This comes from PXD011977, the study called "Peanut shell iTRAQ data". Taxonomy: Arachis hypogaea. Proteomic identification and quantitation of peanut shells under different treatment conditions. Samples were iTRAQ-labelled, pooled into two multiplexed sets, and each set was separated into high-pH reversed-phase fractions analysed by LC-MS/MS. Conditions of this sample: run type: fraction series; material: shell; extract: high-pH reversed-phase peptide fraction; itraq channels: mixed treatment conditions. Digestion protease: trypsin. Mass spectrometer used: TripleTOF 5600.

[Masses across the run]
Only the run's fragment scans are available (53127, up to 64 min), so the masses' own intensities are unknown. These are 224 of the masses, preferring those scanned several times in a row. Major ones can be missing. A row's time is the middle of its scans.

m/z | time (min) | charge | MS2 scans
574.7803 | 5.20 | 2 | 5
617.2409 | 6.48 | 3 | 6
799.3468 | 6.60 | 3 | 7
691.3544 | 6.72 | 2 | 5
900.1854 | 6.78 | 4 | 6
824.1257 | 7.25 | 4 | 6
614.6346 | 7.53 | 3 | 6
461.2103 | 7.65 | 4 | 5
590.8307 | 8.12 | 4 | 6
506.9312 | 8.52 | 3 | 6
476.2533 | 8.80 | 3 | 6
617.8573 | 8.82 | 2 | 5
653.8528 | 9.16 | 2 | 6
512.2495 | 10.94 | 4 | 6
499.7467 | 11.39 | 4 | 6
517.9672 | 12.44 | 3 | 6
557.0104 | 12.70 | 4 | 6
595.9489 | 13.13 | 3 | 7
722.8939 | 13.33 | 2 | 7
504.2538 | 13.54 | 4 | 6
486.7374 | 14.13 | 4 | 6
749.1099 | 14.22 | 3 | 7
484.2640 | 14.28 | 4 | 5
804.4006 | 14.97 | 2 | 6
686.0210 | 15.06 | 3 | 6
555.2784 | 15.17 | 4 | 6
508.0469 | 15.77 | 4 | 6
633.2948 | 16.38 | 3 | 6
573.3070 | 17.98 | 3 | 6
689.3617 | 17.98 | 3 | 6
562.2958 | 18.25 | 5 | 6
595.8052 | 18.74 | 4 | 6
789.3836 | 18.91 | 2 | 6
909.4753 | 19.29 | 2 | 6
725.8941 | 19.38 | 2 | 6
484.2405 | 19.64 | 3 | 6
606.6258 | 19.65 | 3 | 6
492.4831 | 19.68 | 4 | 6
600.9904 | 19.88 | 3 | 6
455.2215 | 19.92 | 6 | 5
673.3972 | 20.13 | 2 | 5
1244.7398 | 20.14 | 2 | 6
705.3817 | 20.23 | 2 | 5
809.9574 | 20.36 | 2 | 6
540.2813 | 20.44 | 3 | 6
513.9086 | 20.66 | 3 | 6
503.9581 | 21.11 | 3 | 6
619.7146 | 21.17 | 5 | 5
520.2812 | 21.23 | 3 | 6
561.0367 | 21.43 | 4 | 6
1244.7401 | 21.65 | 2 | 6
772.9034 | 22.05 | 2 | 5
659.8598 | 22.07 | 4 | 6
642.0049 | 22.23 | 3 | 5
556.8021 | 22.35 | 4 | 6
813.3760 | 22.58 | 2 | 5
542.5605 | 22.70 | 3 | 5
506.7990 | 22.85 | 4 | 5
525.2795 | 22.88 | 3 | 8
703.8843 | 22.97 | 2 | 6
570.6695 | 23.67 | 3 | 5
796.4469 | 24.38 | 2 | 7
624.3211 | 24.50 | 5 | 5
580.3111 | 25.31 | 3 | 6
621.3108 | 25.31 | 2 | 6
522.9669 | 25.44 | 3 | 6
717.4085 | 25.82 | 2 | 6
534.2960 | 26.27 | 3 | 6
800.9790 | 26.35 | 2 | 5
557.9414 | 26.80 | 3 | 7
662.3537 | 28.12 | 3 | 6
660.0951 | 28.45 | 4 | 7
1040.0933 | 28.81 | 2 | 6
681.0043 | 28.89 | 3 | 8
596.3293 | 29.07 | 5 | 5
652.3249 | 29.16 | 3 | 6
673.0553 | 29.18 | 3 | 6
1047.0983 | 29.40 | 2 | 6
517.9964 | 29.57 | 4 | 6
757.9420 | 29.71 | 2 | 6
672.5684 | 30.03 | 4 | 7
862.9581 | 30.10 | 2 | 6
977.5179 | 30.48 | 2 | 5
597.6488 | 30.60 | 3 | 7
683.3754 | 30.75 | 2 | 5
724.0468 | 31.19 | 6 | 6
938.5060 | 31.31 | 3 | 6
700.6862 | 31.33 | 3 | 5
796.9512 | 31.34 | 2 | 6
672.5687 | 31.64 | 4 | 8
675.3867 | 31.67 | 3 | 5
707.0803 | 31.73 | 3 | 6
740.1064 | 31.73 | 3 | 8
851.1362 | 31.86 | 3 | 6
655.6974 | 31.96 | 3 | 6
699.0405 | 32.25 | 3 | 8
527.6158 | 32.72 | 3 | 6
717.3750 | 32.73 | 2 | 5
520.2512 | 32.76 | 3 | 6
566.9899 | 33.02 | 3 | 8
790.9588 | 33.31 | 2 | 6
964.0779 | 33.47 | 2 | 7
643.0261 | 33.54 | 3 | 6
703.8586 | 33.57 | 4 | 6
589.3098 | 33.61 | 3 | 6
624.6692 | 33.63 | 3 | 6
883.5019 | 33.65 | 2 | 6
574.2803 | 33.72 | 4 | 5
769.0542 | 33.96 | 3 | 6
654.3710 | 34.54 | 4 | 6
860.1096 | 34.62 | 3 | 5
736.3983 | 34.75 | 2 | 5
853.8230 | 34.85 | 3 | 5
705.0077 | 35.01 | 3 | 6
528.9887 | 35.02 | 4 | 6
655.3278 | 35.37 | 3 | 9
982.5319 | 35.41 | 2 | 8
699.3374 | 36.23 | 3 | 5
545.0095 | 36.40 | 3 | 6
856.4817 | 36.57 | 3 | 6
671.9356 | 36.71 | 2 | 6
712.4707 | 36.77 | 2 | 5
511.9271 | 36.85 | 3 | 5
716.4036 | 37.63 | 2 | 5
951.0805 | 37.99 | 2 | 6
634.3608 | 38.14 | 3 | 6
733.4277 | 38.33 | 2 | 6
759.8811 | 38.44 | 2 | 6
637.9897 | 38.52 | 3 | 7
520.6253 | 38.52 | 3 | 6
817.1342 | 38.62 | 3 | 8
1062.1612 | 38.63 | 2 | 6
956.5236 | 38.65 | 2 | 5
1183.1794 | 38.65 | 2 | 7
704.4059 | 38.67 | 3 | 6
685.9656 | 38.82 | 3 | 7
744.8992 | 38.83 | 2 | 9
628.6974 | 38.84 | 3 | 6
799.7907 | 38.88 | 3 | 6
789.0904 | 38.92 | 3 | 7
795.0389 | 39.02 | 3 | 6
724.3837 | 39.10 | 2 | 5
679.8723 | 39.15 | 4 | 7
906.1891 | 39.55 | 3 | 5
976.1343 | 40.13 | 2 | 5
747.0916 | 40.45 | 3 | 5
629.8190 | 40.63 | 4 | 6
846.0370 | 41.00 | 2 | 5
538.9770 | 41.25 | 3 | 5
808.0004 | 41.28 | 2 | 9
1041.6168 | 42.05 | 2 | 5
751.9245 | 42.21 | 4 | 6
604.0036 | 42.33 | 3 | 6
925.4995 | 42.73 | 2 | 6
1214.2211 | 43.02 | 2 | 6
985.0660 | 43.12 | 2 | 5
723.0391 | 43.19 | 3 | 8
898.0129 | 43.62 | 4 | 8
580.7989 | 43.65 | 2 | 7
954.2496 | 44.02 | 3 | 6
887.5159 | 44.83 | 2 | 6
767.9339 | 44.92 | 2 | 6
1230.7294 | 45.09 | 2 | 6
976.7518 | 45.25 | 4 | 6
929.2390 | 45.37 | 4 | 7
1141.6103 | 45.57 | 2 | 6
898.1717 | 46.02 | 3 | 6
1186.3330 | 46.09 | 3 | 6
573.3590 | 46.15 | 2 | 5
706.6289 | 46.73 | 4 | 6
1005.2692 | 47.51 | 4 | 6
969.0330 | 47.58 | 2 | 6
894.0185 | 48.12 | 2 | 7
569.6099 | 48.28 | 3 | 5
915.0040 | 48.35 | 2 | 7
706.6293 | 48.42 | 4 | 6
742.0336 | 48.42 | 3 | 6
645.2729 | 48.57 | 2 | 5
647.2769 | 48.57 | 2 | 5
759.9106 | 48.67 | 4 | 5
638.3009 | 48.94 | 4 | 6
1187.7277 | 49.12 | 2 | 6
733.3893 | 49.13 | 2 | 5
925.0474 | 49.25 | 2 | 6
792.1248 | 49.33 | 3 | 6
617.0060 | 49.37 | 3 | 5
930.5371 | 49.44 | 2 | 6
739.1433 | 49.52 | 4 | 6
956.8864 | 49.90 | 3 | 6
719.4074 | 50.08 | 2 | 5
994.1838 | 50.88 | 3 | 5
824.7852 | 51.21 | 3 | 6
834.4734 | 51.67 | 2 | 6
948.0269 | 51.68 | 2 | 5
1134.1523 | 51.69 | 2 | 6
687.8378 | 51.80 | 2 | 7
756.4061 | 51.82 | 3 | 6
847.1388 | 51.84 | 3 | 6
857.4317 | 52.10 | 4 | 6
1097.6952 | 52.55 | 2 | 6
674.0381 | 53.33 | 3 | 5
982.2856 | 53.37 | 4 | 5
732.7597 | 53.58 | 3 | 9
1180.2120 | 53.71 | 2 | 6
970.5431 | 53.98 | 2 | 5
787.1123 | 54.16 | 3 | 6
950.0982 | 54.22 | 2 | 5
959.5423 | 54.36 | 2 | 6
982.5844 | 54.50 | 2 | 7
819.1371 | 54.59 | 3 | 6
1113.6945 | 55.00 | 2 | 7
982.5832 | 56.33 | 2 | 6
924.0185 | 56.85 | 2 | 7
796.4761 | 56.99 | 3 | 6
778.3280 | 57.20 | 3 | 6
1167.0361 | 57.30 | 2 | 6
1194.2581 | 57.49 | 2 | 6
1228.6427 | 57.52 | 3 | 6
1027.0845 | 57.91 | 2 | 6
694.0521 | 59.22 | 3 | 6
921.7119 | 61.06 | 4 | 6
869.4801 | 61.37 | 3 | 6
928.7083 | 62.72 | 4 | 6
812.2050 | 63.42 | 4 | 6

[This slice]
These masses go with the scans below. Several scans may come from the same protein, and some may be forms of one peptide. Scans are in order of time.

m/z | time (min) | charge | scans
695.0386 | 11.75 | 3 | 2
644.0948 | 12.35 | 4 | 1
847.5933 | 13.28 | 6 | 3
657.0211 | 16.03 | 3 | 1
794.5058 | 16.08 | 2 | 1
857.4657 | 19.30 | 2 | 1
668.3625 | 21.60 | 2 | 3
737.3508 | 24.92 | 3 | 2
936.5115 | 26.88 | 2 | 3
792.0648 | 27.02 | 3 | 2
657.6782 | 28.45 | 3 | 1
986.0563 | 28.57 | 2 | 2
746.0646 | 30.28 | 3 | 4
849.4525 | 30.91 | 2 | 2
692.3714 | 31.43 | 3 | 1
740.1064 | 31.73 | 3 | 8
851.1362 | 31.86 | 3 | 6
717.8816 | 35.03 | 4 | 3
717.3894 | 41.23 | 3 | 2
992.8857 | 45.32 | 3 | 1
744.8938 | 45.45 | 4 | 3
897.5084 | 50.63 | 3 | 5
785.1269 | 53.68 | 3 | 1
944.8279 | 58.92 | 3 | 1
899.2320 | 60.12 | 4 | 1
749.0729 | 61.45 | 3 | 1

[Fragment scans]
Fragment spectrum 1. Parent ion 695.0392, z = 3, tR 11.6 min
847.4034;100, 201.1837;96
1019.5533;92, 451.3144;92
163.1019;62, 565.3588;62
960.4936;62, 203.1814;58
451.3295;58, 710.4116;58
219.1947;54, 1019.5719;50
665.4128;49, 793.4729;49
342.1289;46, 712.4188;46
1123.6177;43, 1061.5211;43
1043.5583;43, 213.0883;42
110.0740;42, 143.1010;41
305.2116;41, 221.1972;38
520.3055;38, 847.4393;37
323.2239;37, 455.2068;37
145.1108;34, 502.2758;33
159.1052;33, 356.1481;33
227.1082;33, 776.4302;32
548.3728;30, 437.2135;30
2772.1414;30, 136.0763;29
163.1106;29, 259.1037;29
Assigned peaks: 136.08 [immonium Y]; 305.21 [tag ion]; 451.31 [y1]; 665.41 [y3]; 776.43 [y4-NH3]; 793.47 [y4]; 960.49 [b5]; 1123.62 [y7]
Candidates:
  [+304.2054]-MVDFYGLC[+57.0215]QVDK[+304.2054] | tentative
From: NB-ARC domain-containing protein (Ahy_A07g031350, A0A445C3L1), if the peptide is right

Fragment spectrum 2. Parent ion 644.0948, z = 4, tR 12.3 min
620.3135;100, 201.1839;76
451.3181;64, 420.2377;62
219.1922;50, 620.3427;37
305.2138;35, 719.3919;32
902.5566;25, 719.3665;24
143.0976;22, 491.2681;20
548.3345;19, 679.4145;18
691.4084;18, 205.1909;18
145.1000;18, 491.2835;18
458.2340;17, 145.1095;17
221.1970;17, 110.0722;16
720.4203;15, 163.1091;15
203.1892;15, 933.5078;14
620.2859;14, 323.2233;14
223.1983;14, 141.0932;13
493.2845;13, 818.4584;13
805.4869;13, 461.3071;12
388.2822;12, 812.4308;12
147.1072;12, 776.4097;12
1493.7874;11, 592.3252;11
Assigned peaks: 305.21 [tag ion]; 420.24 [b1]; 451.32 [y1]; 491.28 [b2]; 548.33 [y2-NH3]; 592.33 [a3]; 620.31 [b3]; 679.41 [y3]; 719.39 [b4]; 812.43 [b9 2+]; 818.46 [b5]
Candidates:
  [+304.2054]-DAEVVDK[+304.2054]EETGLNNK[+304.2054] | firm
From: MBD domain-containing protein (Ahy_A07g037392, A0A445CIM7)

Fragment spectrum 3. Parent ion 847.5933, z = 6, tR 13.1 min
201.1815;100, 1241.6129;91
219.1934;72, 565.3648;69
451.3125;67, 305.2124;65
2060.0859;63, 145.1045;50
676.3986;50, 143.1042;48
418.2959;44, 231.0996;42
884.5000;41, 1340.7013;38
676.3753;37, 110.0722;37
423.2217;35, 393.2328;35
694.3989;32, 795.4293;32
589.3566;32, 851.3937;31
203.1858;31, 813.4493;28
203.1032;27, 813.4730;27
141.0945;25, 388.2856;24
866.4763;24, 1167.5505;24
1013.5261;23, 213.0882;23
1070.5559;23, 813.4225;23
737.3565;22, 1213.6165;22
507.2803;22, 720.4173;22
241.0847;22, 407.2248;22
Assigned peaks: 110.07 [immonium H]; 305.21 [tag ion]; 407.22 [b5 2+]; 418.30 [b1]; 423.22 [internal PPVE]; 451.31 [y1]; 565.36 [y2]; 589.36 [b3]; 676.40 [b4]; 694.40 [y3]; 720.42 [internal TADK[+304.2054]]; 795.43 [b5-H2O]; 813.45 [b5]; 866.48 [y5]; 884.50 [b6]; 1013.53 [b7]; 1070.56 [b8]; 1213.62 [y28 3+]; 1241.61 [b10]; 1340.70 [b11]; 2060.09 [b15]
Candidates:
  [+304.2054]-IGNSHAEGGNVTADK[+304.2054]PPVEEGQNQEMVTEASQENGATENK[+304.2054] picked at isotope +1 | tentative
  [+304.2054]-IGNSHAEGGNVTADK[+304.2054]PPVEEGQNQEMVTEASQEN[+0.9840]GATENK[+304.2054] | speculative
  [+304.2054]-IGNSHAEGGNVTADK[+304.2054]PPVEEGQN[+0.9840]QEMVTEASQENGATENK[+304.2054] | speculative
A deamidated peptide is hard to tell from a heavier isotope of the unmodified one.
From: MBD domain-containing protein (Ahy_A07g037392, A0A445CIM7), if the peptide is right

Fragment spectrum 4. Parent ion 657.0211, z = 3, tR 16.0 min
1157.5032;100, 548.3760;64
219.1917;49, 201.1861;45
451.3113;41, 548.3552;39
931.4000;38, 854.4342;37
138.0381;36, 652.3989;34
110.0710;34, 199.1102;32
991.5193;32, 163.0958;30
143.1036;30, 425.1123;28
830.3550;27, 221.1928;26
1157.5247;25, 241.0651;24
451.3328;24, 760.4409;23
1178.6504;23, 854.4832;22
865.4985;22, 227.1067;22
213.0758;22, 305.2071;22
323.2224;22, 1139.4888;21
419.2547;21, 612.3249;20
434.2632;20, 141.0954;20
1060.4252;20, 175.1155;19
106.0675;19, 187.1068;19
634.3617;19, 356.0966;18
Assigned peaks: 110.07 [immonium H]; 451.31 [y1]; 612.32 [b3]; 652.40 [y4]; 854.43 [b5]; 865.50 [y6]; 991.52 [b6]
Candidates:
  [+304.2054]-YSGLEHLNVGSGK[+304.2054] | good
From: GDP-L-fucose synthase (Ahy_B04g071226, A0A444ZK95)

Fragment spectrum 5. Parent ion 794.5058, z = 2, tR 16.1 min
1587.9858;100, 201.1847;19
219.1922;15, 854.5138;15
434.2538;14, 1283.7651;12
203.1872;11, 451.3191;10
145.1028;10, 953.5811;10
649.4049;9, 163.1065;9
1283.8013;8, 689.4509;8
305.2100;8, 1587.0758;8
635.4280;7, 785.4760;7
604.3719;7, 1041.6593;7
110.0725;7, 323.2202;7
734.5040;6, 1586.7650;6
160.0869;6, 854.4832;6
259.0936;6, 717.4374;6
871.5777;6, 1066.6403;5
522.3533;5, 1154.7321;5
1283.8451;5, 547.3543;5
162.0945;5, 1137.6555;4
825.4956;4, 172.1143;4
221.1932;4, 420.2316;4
Assigned peaks: 110.07 [immonium H]; 305.21 [tag ion]; 434.25 [b1]; 451.32 [y1]; 522.35 [y2]; 604.37 [b3]; 635.43 [y3]; 689.45 [a4]; 717.44 [b4]; 734.50 [y4]; 854.51 [b5]; 871.58 [y5]; 953.58 [b6]; 1041.66 [y7]; 1066.64 [b7]
Candidates:
  [+304.2054]-ELGLHVIAK[+304.2054] | firm
From: Uncharacterized protein (Ahy_A01g000656, A0A445EKU2)

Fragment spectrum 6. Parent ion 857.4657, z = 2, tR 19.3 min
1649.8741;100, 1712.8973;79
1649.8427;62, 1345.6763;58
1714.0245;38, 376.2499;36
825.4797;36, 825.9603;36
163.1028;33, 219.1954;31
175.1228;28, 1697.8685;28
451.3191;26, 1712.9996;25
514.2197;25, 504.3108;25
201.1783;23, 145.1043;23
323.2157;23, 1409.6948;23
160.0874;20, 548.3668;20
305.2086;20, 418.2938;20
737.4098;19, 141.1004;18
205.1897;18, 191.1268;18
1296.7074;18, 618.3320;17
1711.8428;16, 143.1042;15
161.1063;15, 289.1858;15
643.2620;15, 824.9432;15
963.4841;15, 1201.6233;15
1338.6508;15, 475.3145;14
Assigned peaks: 376.25 [b1]; 504.31 [b2]; 618.33 [y5]; 1296.71 [b10]; 1338.65 [y12]
Candidates:
  [+304.2054]-AQGM[+15.9949]FGLASIQDR | good
From: Dirigent protein (Ahy_A03g016056, A0A445E253)

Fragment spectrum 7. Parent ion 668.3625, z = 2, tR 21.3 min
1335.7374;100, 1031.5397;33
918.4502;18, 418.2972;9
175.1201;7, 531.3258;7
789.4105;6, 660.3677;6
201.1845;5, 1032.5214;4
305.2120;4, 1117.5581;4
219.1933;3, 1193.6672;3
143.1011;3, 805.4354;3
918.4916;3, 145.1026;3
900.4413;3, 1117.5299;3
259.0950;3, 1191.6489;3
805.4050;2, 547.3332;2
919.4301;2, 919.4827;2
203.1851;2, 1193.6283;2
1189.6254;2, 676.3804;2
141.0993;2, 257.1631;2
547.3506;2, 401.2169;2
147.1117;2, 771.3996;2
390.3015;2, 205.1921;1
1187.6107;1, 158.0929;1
Assigned peaks: 158.09 [y1-NH3]; 175.12 [y1]; 257.16 [y2-NH3]; 305.21 [tag ion]; 390.30 [a1]; 401.22 [y4-NH3]; 418.30 [b1]; 531.33 [y5]; 547.33 [b2]; 660.37 [y6]; 676.38 [b3]; 771.40 [y7-H2O]; 789.41 [y7]; 805.44 [b4]; 900.44 [y8-H2O]; 918.45 [y8]; 1335.74 [parent]
Candidates:
  [+304.2054]-IEEELGSVR | firm
From: phosphopyruvate hydratase (Ahy_B10g105156, A0A444X7E6)

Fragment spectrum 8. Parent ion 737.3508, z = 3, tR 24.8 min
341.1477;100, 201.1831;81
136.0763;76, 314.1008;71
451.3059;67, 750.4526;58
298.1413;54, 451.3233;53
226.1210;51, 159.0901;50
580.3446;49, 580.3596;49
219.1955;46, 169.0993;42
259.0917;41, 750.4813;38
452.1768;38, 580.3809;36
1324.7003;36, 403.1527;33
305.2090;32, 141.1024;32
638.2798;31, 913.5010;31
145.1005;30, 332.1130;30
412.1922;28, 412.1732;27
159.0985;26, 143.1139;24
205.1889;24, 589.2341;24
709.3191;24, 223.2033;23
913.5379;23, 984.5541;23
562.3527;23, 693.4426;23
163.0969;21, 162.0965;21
Assigned peaks: 136.08 [immonium Y]; 159.09 [immonium W]; 298.14 [internal PAE]; 314.10 [b3-H2O]; 332.11 [b3]; 341.15 [internal PQD]; 403.15 [b4]; 451.32 [y1]; 562.35 [y2-H2O]; 580.36 [y2]; 589.23 [b5]; 638.28 [internal PAEPQD]; 693.44 [y3]; 750.45 [y4]; 913.54 [y5]; 984.55 [y6]; 1324.70 [y9]
Candidates:
  ESDAWPAEPQDAYGLEK[+304.2054] | firm
From: NAD-dependent epimerase/dehydratase domain-containing protein (Ahy_A06g027525, A0A445CNY6)

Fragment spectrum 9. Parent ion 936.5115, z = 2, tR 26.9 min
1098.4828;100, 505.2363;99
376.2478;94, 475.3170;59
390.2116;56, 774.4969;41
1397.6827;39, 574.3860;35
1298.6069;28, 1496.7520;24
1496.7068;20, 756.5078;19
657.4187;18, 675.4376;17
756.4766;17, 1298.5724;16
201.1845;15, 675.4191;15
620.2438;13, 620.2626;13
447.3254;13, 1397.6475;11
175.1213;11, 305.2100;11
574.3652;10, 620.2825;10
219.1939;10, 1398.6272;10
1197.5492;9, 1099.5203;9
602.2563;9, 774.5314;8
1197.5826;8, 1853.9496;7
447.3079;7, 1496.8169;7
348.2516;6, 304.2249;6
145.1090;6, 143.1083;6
Assigned peaks: none made
Candidates: not identified

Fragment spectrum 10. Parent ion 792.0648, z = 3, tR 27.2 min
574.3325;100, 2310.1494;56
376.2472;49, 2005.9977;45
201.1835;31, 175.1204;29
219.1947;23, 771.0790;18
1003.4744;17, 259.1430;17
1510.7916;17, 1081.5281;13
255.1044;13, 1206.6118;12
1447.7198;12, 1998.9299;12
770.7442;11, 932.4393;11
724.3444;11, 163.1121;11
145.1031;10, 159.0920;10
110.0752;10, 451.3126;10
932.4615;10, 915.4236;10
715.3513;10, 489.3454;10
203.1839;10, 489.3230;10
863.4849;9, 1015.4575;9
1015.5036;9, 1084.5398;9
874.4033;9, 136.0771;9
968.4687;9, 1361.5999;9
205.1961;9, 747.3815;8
Assigned peaks: 159.09 [immonium W]; 175.12 [y1]; 259.14 [y2-NH3]; 376.25 [b1]; 574.33 [y5]; 863.48 [b6]; 915.42 [y8-NH3]; 932.46 [y8]; 1015.50 [y9-CH4SO]; 1447.72 [y12-CH4SO]; 1998.93 [y17]
Candidates:
  [+304.2054]-AITSADRFEM[+15.9949]WGDGLQTR | good
From: NAD-dependent epimerase/dehydratase domain-containing protein (Ahy_A06g027525, A0A445CNY6)

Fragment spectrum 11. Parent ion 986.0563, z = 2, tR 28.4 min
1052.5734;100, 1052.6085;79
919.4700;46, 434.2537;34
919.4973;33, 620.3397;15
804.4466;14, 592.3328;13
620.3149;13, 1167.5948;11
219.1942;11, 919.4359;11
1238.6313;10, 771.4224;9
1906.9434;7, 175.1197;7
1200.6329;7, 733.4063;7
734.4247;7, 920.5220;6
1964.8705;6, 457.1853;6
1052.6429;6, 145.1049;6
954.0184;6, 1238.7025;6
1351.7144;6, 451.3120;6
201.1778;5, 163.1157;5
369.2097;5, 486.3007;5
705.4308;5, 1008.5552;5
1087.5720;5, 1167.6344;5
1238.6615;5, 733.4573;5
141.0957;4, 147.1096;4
Assigned peaks: 175.12 [y1]; 434.25 [b1]; 486.30 [y4]; 592.33 [a2]; 620.34 [b2]; 705.43 [a3]; 733.41 [b3]; 771.42 [y7]; 804.45 [b4]; 919.47 [b5]; 1052.57 [y10]; 1087.57 [b7]; 1167.59 [y11]; 1200.63 [b8]; 1238.66 [y12]; 1351.71 [y13]
Candidates:
  [+304.2054]-EWLADPAIGNNPTLR | firm
From: Coatomer subunit epsilon (Ahy_Scaffold6g107954, A0A444WP95)

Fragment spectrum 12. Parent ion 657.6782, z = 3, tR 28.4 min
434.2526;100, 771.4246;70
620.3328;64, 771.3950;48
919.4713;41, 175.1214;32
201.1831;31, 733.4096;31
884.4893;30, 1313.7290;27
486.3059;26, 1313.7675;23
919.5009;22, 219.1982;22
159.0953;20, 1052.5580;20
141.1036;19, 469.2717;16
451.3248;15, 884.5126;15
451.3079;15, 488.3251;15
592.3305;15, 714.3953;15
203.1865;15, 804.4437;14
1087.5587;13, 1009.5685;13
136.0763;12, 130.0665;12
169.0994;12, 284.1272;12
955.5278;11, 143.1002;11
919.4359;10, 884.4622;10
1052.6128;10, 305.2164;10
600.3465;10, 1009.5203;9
The same neutral mass as scan 11, in a different charge state and at about the same time. The peaks in common include that scan's b2, b3, b4, b5, b7, y1, y4 and y7.
Assigned peaks: 175.12 [y1]; 434.25 [b1]; 469.27 [y4-NH3]; 486.31 [y4]; 592.33 [a2]; 600.35 [y5]; 620.33 [b2]; 714.40 [y6]; 733.41 [b3]; 771.42 [y7]; 804.44 [b4]; 884.49 [y8]; 919.47 [b5]; 955.53 [y9]; 1087.56 [b7]
Candidates:
  [+304.2054]-EWLADPAIGNNPTLR | firm
From: Coatomer subunit epsilon (Ahy_Scaffold6g107954, A0A444WP95)

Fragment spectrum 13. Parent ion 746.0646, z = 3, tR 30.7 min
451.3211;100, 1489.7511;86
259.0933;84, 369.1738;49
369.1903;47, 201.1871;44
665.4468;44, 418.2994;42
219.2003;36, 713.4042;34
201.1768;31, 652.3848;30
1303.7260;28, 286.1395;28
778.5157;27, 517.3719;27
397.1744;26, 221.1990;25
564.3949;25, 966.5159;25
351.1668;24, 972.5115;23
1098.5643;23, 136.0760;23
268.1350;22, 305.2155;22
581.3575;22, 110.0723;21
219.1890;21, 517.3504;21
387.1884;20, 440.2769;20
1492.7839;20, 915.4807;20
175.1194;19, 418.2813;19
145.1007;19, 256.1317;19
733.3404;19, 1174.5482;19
Assigned peaks: 136.08 [immonium Y]; 440.28 [a1]; 451.32 [y1]; 581.36 [b2]; 652.38 [b3]; 713.40 [y3]; 966.52 [b6]; 972.51 [y5]
Candidates:
  [+304.2054]-YLAEANVQAMQFDK[+304.2054] | good
From: Uncharacterized protein (Ahy_B03g064616, A0A444ZZY8)

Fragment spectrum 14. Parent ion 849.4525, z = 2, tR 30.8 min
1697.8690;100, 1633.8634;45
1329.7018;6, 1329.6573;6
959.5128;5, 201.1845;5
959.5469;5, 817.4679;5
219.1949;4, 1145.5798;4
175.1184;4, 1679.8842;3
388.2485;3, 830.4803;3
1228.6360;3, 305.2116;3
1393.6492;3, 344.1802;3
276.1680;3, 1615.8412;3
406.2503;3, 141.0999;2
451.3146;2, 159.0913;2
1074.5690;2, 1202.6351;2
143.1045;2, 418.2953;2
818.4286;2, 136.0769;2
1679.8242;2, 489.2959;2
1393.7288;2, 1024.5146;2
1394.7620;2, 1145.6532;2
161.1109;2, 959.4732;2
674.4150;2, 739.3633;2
Assigned peaks: 159.09 [immonium W]; 175.12 [y1]; 305.21 [tag ion]; 489.30 [b2-CH4SO]; 739.36 [b4]; 830.48 [y7]; 959.55 [y8]; 1074.57 [y9]; 1145.58 [y10]; 1228.64 [y11-CH4SO]
Candidates:
  [+304.2054]-TM[+15.9949]ADEGVISLWR | good
From: ADP,ATP carrier protein (Ahy_A08g040348, A0A445BYZ0)

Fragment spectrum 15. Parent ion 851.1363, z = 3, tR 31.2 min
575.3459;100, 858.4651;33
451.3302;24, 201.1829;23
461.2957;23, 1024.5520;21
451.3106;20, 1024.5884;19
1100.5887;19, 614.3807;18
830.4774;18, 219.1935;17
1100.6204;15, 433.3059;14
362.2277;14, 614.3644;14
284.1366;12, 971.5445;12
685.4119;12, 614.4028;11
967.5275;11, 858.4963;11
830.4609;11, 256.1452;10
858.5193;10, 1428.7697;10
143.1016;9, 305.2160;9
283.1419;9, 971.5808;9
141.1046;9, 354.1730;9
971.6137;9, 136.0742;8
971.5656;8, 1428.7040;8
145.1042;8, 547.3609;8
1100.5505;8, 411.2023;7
Assigned peaks: 136.07 [immonium Y]; 284.14 [internal PW]; 354.17 [internal PANA]; 362.23 [b1]; 433.31 [a2]; 451.31 [y1]; 461.30 [b2]; 547.36 [a3]; 575.35 [b3]; 614.38 [y2]; 685.41 [y3]; 830.48 [a5]; 858.47 [b5]; 967.53 [y6]; 971.57 [b6]; 1024.59 [y7]; 1100.59 [b7]; 1428.77 [b11]
Candidates:
  [+304.2054]-GVNPWIEVDGGVGPANAYK[+304.2054] | firm
From: ribulose-phosphate 3-epimerase (Ahy_A01g000120, A0A445EJH9)

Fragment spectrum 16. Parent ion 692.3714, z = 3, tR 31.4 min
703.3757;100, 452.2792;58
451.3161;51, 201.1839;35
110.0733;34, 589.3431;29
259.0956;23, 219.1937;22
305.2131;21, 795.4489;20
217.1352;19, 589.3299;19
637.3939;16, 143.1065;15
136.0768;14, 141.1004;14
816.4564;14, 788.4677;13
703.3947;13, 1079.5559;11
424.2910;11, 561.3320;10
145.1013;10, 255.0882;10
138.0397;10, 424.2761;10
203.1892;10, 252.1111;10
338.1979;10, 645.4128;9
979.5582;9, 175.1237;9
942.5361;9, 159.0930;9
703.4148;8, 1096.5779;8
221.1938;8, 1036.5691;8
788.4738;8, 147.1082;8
Assigned peaks: 110.07 [immonium H]; 136.08 [immonium Y]; 159.09 [immonium W]; 305.21 [tag ion]; 424.29 [a1]; 451.32 [y1]; 452.28 [b1]; 589.34 [b2]; 637.39 [y2]; 703.38 [b3]; 788.47 [a4]; 816.46 [b4]; 942.54 [y5]; 1036.57 [b6]
Candidates:
  [+304.2054]-FHNIYGPFGTWK[+304.2054] | firm
From: NAD-dependent epimerase/dehydratase domain-containing protein (Ahy_A06g027525, A0A445CNY6)

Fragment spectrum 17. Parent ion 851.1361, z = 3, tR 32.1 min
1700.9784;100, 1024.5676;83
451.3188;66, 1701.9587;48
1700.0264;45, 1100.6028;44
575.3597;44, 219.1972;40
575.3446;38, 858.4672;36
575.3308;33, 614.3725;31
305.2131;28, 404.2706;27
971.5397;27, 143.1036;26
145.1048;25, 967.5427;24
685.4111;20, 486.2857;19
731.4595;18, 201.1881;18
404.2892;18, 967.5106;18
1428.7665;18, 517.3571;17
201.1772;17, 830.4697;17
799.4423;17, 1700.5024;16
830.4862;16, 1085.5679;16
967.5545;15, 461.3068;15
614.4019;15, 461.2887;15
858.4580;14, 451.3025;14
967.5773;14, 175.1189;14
Same precursor as scan 15. Recurring here: scan 15's b3, b5, b7, b11, y1, y2, y3 and y7.
Assigned peaks: 305.21 [tag ion]; 451.32 [y1]; 461.31 [b2]; 575.34 [b3]; 614.37 [y2]; 685.41 [y3]; 830.49 [a5]; 858.47 [b5]; 967.55 [y6]; 1024.57 [y7]; 1100.60 [b7]; 1428.77 [b11]
Candidates:
  [+304.2054]-GVNPWIEVDGGVGPANAYK[+304.2054] | firm
From: ribulose-phosphate 3-epimerase (Ahy_A01g000120, A0A445EJH9)

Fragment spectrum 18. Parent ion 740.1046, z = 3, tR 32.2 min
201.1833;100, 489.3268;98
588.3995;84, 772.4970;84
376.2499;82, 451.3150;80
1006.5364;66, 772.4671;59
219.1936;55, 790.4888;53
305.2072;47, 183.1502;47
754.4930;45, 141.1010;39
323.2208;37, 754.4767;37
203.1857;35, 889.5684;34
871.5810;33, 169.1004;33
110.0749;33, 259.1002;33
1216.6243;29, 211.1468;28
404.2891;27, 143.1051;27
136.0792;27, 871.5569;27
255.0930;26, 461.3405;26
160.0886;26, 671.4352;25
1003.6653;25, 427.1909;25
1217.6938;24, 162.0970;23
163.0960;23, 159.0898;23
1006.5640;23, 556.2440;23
Assigned peaks: 376.25 [b1]; 451.32 [y1]; 461.34 [a2]; 489.33 [b2]; 588.40 [b3]; 671.44 [b4-H2O]; 772.50 [b5-H2O]; 790.49 [b5]; 871.56 [b6-H2O]; 889.57 [b6]; 1006.54 [y6]
Candidates:
  [+304.2054]-AIVTTVIPLPAEEEK[+304.2054] | firm
From: ATP synthase subunit O (Ahy_B08g091148, A0A444Y1J4)

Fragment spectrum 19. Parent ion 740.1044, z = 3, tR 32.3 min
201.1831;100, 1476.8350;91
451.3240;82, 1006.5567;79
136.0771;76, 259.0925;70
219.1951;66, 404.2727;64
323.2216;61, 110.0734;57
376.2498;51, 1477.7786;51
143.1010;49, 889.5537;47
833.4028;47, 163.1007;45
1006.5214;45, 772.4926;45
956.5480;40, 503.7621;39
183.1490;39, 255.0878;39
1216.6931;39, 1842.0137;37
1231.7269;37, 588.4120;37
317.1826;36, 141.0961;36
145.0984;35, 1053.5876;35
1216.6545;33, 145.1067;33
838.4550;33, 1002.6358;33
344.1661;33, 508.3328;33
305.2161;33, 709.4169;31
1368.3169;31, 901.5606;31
Same precursor as scan 18 and at about the same time. Shared peaks include that scan's b1, b3, b6, y1 and y6.
Assigned peaks: 376.25 [b1]; 451.32 [y1]; 503.76 [y6 2+]; 588.41 [b3]; 709.42 [y3]; 772.49 [b5-H2O]; 838.46 [y4]; 889.55 [b6]; 1002.64 [b7]; 1006.52 [y6]; 1216.65 [y8]
Candidates:
  [+304.2054]-AIVTTVIPLPAEEEK[+304.2054] | firm
From: ATP synthase subunit O (Ahy_B08g091148, A0A444Y1J4)

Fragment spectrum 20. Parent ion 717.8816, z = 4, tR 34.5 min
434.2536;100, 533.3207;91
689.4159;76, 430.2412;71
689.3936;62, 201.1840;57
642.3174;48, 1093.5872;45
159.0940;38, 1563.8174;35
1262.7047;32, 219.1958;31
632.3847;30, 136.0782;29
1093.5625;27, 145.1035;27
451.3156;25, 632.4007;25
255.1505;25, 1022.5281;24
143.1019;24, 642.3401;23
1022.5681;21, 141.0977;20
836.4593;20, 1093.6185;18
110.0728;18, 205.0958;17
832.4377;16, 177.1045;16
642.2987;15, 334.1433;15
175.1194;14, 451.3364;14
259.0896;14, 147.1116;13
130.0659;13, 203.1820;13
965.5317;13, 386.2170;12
Assigned peaks: 159.09 [immonium W]; 175.12 [y1]; 177.10 [internal GF-CO]; 205.10 [internal GF]; 334.14 [internal GFE]; 430.24 [y4]; 434.25 [b1]; 533.32 [b2]; 632.38 [b3]; 642.32 [y6]; 689.42 [b4]; 965.53 [b6]; 1022.53 [b7]; 1093.59 [b8]; 1262.70 [y9]; 1563.82 [y11]
Candidates:
  [+304.2054]-EVVGFEGALVWDTSK[+304.2054]PDGTPR | firm
From: GDP-L-fucose synthase (Ahy_B04g071226, A0A444ZK95)

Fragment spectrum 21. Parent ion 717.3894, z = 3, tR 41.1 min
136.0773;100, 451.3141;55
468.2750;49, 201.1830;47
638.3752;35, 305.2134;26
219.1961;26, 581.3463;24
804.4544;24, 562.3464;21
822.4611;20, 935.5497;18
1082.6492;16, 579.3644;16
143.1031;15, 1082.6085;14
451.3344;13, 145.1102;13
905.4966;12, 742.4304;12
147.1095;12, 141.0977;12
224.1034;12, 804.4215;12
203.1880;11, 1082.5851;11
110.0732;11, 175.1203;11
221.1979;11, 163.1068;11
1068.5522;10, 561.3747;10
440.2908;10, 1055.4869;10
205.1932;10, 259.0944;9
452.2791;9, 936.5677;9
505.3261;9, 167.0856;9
Assigned peaks: 136.08 [immonium Y]; 451.31 [y1]; 468.28 [b1]; 562.35 [y2-NH3]; 579.36 [y2]; 581.35 [b2]; 638.38 [b3]; 742.43 [y3]; 804.45 [b5-H2O]; 822.46 [b5]; 905.50 [y4]; 935.55 [b6]; 1068.55 [y5]; 1082.61 [b7]
Candidates:
  [+304.2054]-YLGPSLFYYYQK[+304.2054] | firm
From: alanine--glyoxylate transaminase (Ahy_A03g011931, A0A445DS99)

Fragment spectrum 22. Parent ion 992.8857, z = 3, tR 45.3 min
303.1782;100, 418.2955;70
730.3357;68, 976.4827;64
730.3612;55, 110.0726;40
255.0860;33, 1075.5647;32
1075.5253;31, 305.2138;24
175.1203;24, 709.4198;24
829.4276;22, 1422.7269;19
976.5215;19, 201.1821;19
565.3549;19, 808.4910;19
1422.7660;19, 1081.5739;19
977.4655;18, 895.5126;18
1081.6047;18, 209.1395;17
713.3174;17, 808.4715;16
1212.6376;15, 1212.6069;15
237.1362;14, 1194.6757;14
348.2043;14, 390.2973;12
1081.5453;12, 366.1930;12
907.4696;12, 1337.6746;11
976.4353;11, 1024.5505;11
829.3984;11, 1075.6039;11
Assigned peaks: 110.07 [immonium H]; 175.12 [y1]; 209.14 [internal HV-CO]; 237.14 [internal HV]; 303.18 [y2]; 305.21 [tag ion]; 348.20 [internal PIH]; 390.30 [a1]; 418.30 [b1]; 565.35 [b2]; 709.42 [b4]; 713.32 [y6-NH3]; 730.34 [y6]; 808.49 [b5]; 829.43 [y7]; 895.51 [b6]; 976.48 [y8]; 1024.55 [b7]; 1075.56 [y9]; 1081.57 [b8]; 1194.68 [b9]; 1212.61 [y10]; 1422.77 [y12]
Candidates:
  [+304.2054]-IFSGVSEGLTTGTPIHVFVPNTDQR | firm
From: Chorismate synthase (Ahy_A09g041490, A0A445BCY7)

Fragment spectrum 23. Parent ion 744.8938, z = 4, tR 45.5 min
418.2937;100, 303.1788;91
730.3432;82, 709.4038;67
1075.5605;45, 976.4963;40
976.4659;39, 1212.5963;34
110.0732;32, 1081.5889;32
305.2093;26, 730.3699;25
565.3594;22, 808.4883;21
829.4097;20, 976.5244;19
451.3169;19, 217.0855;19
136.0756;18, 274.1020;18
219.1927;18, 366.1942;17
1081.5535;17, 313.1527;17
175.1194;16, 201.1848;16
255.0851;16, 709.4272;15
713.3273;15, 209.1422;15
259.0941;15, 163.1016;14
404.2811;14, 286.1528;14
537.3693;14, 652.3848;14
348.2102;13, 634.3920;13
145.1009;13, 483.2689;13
Same neutral mass as scan 22, in a different charge state and at about the same time. Shared peaks include that scan's b8, y1, y2, y6, y7, y8, y9 and y10.
Assigned peaks: 110.07 [immonium H]; 175.12 [y1]; 274.10 [internal SEG]; 286.15 [y2-NH3]; 303.18 [y2]; 313.15 [internal PNT]; 418.29 [b1]; 483.27 [internal HVFV]; 537.37 [a2]; 565.36 [b2]; 634.39 [b3-H2O]; 652.38 [b3]; 709.43 [b4]; 713.33 [y6-NH3]; 730.34 [y6]; 808.49 [b5]; 829.41 [y7]; 976.50 [y8]; 1075.56 [y9]; 1081.59 [b8]; 1212.60 [y10]
Candidates:
  [+304.2054]-IFSGVSEGLTTGTPIHVFVPNTDQR | firm
From: Chorismate synthase (Ahy_A09g041490, A0A445BCY7)

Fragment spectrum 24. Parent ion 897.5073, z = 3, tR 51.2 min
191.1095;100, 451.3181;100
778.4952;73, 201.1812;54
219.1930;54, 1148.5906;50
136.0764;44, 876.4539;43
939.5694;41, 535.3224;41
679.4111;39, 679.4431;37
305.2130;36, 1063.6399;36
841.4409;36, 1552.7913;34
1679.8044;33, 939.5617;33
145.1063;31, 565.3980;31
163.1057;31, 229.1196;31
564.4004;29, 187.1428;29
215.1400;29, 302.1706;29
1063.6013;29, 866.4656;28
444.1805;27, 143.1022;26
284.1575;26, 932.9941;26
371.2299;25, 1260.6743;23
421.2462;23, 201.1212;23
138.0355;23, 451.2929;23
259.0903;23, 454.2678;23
Assigned peaks: 187.14 [a2]; 215.14 [b2]; 284.16 [b3-H2O]; 302.17 [b3]; 305.21 [tag ion]; 371.23 [internal LSVA]; 451.32 [y1]; 454.27 [b5-H2O]; 564.40 [y2]; 778.50 [y4]; 1063.64 [y7]
Candidates:
  TLSVAVINESGDINTIADVVDLK[+304.2054] | good
From: a variant or close relative of Legume lectin domain-containing protein (Ahy_A09g041435, A0A445BCW5)

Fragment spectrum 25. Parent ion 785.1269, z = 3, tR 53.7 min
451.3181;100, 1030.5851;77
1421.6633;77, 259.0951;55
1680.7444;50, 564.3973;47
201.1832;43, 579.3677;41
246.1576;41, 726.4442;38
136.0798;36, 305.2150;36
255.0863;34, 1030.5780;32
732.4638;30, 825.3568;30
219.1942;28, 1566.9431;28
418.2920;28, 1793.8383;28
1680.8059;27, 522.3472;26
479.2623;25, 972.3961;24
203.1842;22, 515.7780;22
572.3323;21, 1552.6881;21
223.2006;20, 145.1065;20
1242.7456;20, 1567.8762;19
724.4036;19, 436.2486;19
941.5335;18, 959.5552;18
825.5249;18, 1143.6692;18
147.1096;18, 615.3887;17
Assigned peaks: 305.22 [tag ion]; 451.32 [y1]; 522.35 [y2]; 579.37 [y3]; 726.44 [y4]; 825.52 [y5]; 941.53 [b7-H2O]; 959.56 [b7]; 1030.59 [b8]; 1143.67 [b9]; 1242.75 [b10]
Candidates:
  [+304.2054]-VIEAGANALVAGSAVFGAK[+304.2054] | firm
From: ribulose-phosphate 3-epimerase (Ahy_A01g000120, A0A445EJH9)

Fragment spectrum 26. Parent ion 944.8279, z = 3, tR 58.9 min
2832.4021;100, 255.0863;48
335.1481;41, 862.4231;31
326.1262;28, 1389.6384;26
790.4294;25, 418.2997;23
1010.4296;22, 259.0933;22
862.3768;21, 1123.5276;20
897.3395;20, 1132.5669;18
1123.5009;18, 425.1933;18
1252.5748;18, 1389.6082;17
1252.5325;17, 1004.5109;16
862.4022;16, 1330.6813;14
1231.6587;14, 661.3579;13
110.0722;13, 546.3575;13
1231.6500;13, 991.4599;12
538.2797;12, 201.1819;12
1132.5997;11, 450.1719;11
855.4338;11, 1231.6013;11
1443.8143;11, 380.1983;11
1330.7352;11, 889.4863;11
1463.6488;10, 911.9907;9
Assigned peaks: 110.07 [immonium H]; 335.15 [y2]; 418.30 [b1]; 450.17 [y3]; 546.36 [b2]; 790.43 [b4]; 889.49 [b5]; 897.34 [y7]; 911.99 [b13 2+]; 1004.51 [b6]; 1010.43 [y8]; 1123.53 [y9]; 1132.57 [b7]; 1231.65 [b8]; 1252.57 [y10]; 1330.74 [b9]; 1389.61 [y11]; 1443.81 [b10]; 2832.40 [parent]
Candidates:
  [+304.2054]-IQDEVDQVVIHELINAFDDC[+57.0215]R | firm
From: Mitochondrial inner membrane protease ATP23 (Ahy_B02g059538, A0A445AGT3)

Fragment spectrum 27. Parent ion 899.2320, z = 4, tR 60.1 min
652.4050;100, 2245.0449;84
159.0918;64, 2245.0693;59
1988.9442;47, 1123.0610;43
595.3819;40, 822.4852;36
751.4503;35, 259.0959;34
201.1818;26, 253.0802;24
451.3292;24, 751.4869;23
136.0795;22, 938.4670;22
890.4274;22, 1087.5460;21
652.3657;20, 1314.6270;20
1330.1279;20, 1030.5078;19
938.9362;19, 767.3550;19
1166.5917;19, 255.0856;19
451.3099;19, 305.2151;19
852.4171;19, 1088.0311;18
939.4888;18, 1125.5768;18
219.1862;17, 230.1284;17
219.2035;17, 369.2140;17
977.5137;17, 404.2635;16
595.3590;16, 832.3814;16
Assigned peaks: 159.09 [immonium W]; 451.31 [y1]; 595.38 [y3]; 652.41 [y4]; 751.45 [y5]; 767.36 [b10 2+]; 822.49 [y6]; 1030.51 [b15 2+]; 1087.55 [b16 2+]; 1123.06 [b17 2+]; 1330.13 [b20 2+]; 1988.94 [b14]; 2245.07 [b17]
Candidates:
  [+304.2054]-MMQQIDEDHTLTQLANAWLDLAVGGSK[+304.2054] | good
From: Coatomer subunit epsilon (Ahy_Scaffold6g107954, A0A444WP95)

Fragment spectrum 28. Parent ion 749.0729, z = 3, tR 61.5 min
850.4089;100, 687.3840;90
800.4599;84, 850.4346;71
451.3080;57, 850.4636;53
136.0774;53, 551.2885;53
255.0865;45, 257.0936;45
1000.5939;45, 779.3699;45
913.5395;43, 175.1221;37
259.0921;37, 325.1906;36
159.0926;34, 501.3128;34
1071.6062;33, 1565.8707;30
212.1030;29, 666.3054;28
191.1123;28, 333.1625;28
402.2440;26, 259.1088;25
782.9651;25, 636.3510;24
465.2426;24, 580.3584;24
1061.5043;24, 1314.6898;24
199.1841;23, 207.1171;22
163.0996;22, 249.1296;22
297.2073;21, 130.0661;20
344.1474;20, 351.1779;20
Assigned peaks: 175.12 [y1]; 402.24 [y4]; 501.31 [y5]; 551.29 [b2]; 666.31 [b3]; 687.38 [y7]; 800.46 [y8]; 850.43 [b5]; 913.54 [y9]; 1000.59 [y10]; 1061.50 [b7]; 1071.61 [y11]; 1314.69 [b10-H2O]
Candidates:
  [+304.2054]-MN[+0.9840]DIAPNLASLIGEVVGAR | firm
From: Nucleolar protein 56 (Ahy_B05g075329, A0A444Z111)

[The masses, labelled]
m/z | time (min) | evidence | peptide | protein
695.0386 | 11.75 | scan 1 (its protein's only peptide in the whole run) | [+304.2054]-MVDFYGLC[+57.0215]QVDK[+304.2054] (only a guess) | NB-ARC domain-containing protein (A0A445C3L1), if the peptide is right (rests on one peptide)
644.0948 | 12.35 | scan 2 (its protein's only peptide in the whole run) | [+304.2054]-DAEVVDK[+304.2054]EETGLNNK[+304.2054] | MBD domain-containing protein (A0A445CIM7) (rests on one peptide)
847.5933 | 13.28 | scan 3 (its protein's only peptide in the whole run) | [+304.2054]-IGNSHAEGGNVTADK[+304.2054]PPVEEGQNQEMVTEASQENGATENK[+304.2054] picked at isotope +1 (only a guess) | MBD domain-containing protein (A0A445CIM7), if the peptide is right (rests on one peptide)
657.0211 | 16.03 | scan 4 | [+304.2054]-YSGLEHLNVGSGK[+304.2054] | GDP-L-fucose synthase (A0A444ZK95)
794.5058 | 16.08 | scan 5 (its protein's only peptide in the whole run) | [+304.2054]-ELGLHVIAK[+304.2054] | Uncharacterized protein (A0A445EKU2) (rests on one peptide)
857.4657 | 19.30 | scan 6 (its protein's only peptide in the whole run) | [+304.2054]-AQGM[+15.9949]FGLASIQDR | Dirigent protein (A0A445E253) (rests on one peptide)
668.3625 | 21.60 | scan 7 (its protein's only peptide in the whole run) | [+304.2054]-IEEELGSVR | phosphopyruvate hydratase (A0A444X7E6) (rests on one peptide)
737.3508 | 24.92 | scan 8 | ESDAWPAEPQDAYGLEK[+304.2054] | NAD-dependent epimerase/dehydratase domain-containing protein (A0A445CNY6)
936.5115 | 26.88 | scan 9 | not assigned | -
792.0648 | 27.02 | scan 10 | [+304.2054]-AITSADRFEM[+15.9949]WGDGLQTR | NAD-dependent epimerase/dehydratase domain-containing protein (A0A445CNY6)
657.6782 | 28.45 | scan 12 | [+304.2054]-EWLADPAIGNNPTLR | Coatomer subunit epsilon (A0A444WP95)
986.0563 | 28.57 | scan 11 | [+304.2054]-EWLADPAIGNNPTLR | Coatomer subunit epsilon (A0A444WP95)
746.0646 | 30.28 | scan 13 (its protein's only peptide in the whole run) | [+304.2054]-YLAEANVQAMQFDK[+304.2054] | Uncharacterized protein (A0A444ZZY8) (rests on one peptide)
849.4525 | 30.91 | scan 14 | [+304.2054]-TM[+15.9949]ADEGVISLWR | ADP,ATP carrier protein (A0A445BYZ0)
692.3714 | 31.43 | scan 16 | [+304.2054]-FHNIYGPFGTWK[+304.2054] | NAD-dependent epimerase/dehydratase domain-containing protein (A0A445CNY6)
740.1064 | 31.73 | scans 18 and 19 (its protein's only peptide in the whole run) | [+304.2054]-AIVTTVIPLPAEEEK[+304.2054] | ATP synthase subunit O (A0A444Y1J4) (rests on one peptide)
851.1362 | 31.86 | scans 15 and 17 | [+304.2054]-GVNPWIEVDGGVGPANAYK[+304.2054] | ribulose-phosphate 3-epimerase (A0A445EJH9)
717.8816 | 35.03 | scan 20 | [+304.2054]-EVVGFEGALVWDTSK[+304.2054]PDGTPR | GDP-L-fucose synthase (A0A444ZK95)
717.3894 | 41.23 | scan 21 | [+304.2054]-YLGPSLFYYYQK[+304.2054] | alanine--glyoxylate transaminase (A0A445DS99)
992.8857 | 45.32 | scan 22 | [+304.2054]-IFSGVSEGLTTGTPIHVFVPNTDQR | Chorismate synthase (A0A445BCY7)
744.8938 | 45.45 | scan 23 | [+304.2054]-IFSGVSEGLTTGTPIHVFVPNTDQR | Chorismate synthase (A0A445BCY7)
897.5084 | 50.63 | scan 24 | TLSVAVINESGDINTIADVVDLK[+304.2054] | a variant or close relative of Legume lectin domain-containing protein (A0A445BCW5)
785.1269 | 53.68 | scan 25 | [+304.2054]-VIEAGANALVAGSAVFGAK[+304.2054] | ribulose-phosphate 3-epimerase (A0A445EJH9)
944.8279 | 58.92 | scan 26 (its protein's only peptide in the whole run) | [+304.2054]-IQDEVDQVVIHELINAFDDC[+57.0215]R | Mitochondrial inner membrane protease ATP23 (A0A445AGT3) (rests on one peptide)
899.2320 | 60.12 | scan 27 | [+304.2054]-MMQQIDEDHTLTQLANAWLDLAVGGSK[+304.2054] | Coatomer subunit epsilon (A0A444WP95)
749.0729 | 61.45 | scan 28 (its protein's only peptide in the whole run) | [+304.2054]-MN[+0.9840]DIAPNLASLIGEVVGAR | Nucleolar protein 56 (A0A444Z111) (rests on one peptide)

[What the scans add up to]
- Scans 4 and 20: 2 peptides of GDP-L-fucose synthase (Ahy_B04g071226, A0A444ZK95). These scans cover residues 321-333 and 346-366 of its 402 residues.
- Scans 8, 10 and 16: 3 peptides of NAD-dependent epimerase/dehydratase domain-containing protein (Ahy_A06g027525, A0A445CNY6). These scans cover residues 161-177, 200-211 and 225-242 of its 376 residues.
- Scans 11, 12 and 27: 2 peptides of Coatomer subunit epsilon (Ahy_Scaffold6g107954, A0A444WP95). These scans cover residues 93-107 and 158-184 of its 236 residues.
- Scans 15, 17 and 25: 2 peptides of ribulose-phosphate 3-epimerase (Ahy_A01g000120, A0A445EJH9). These scans cover residues 222-240 and 262-280 of its 300 residues.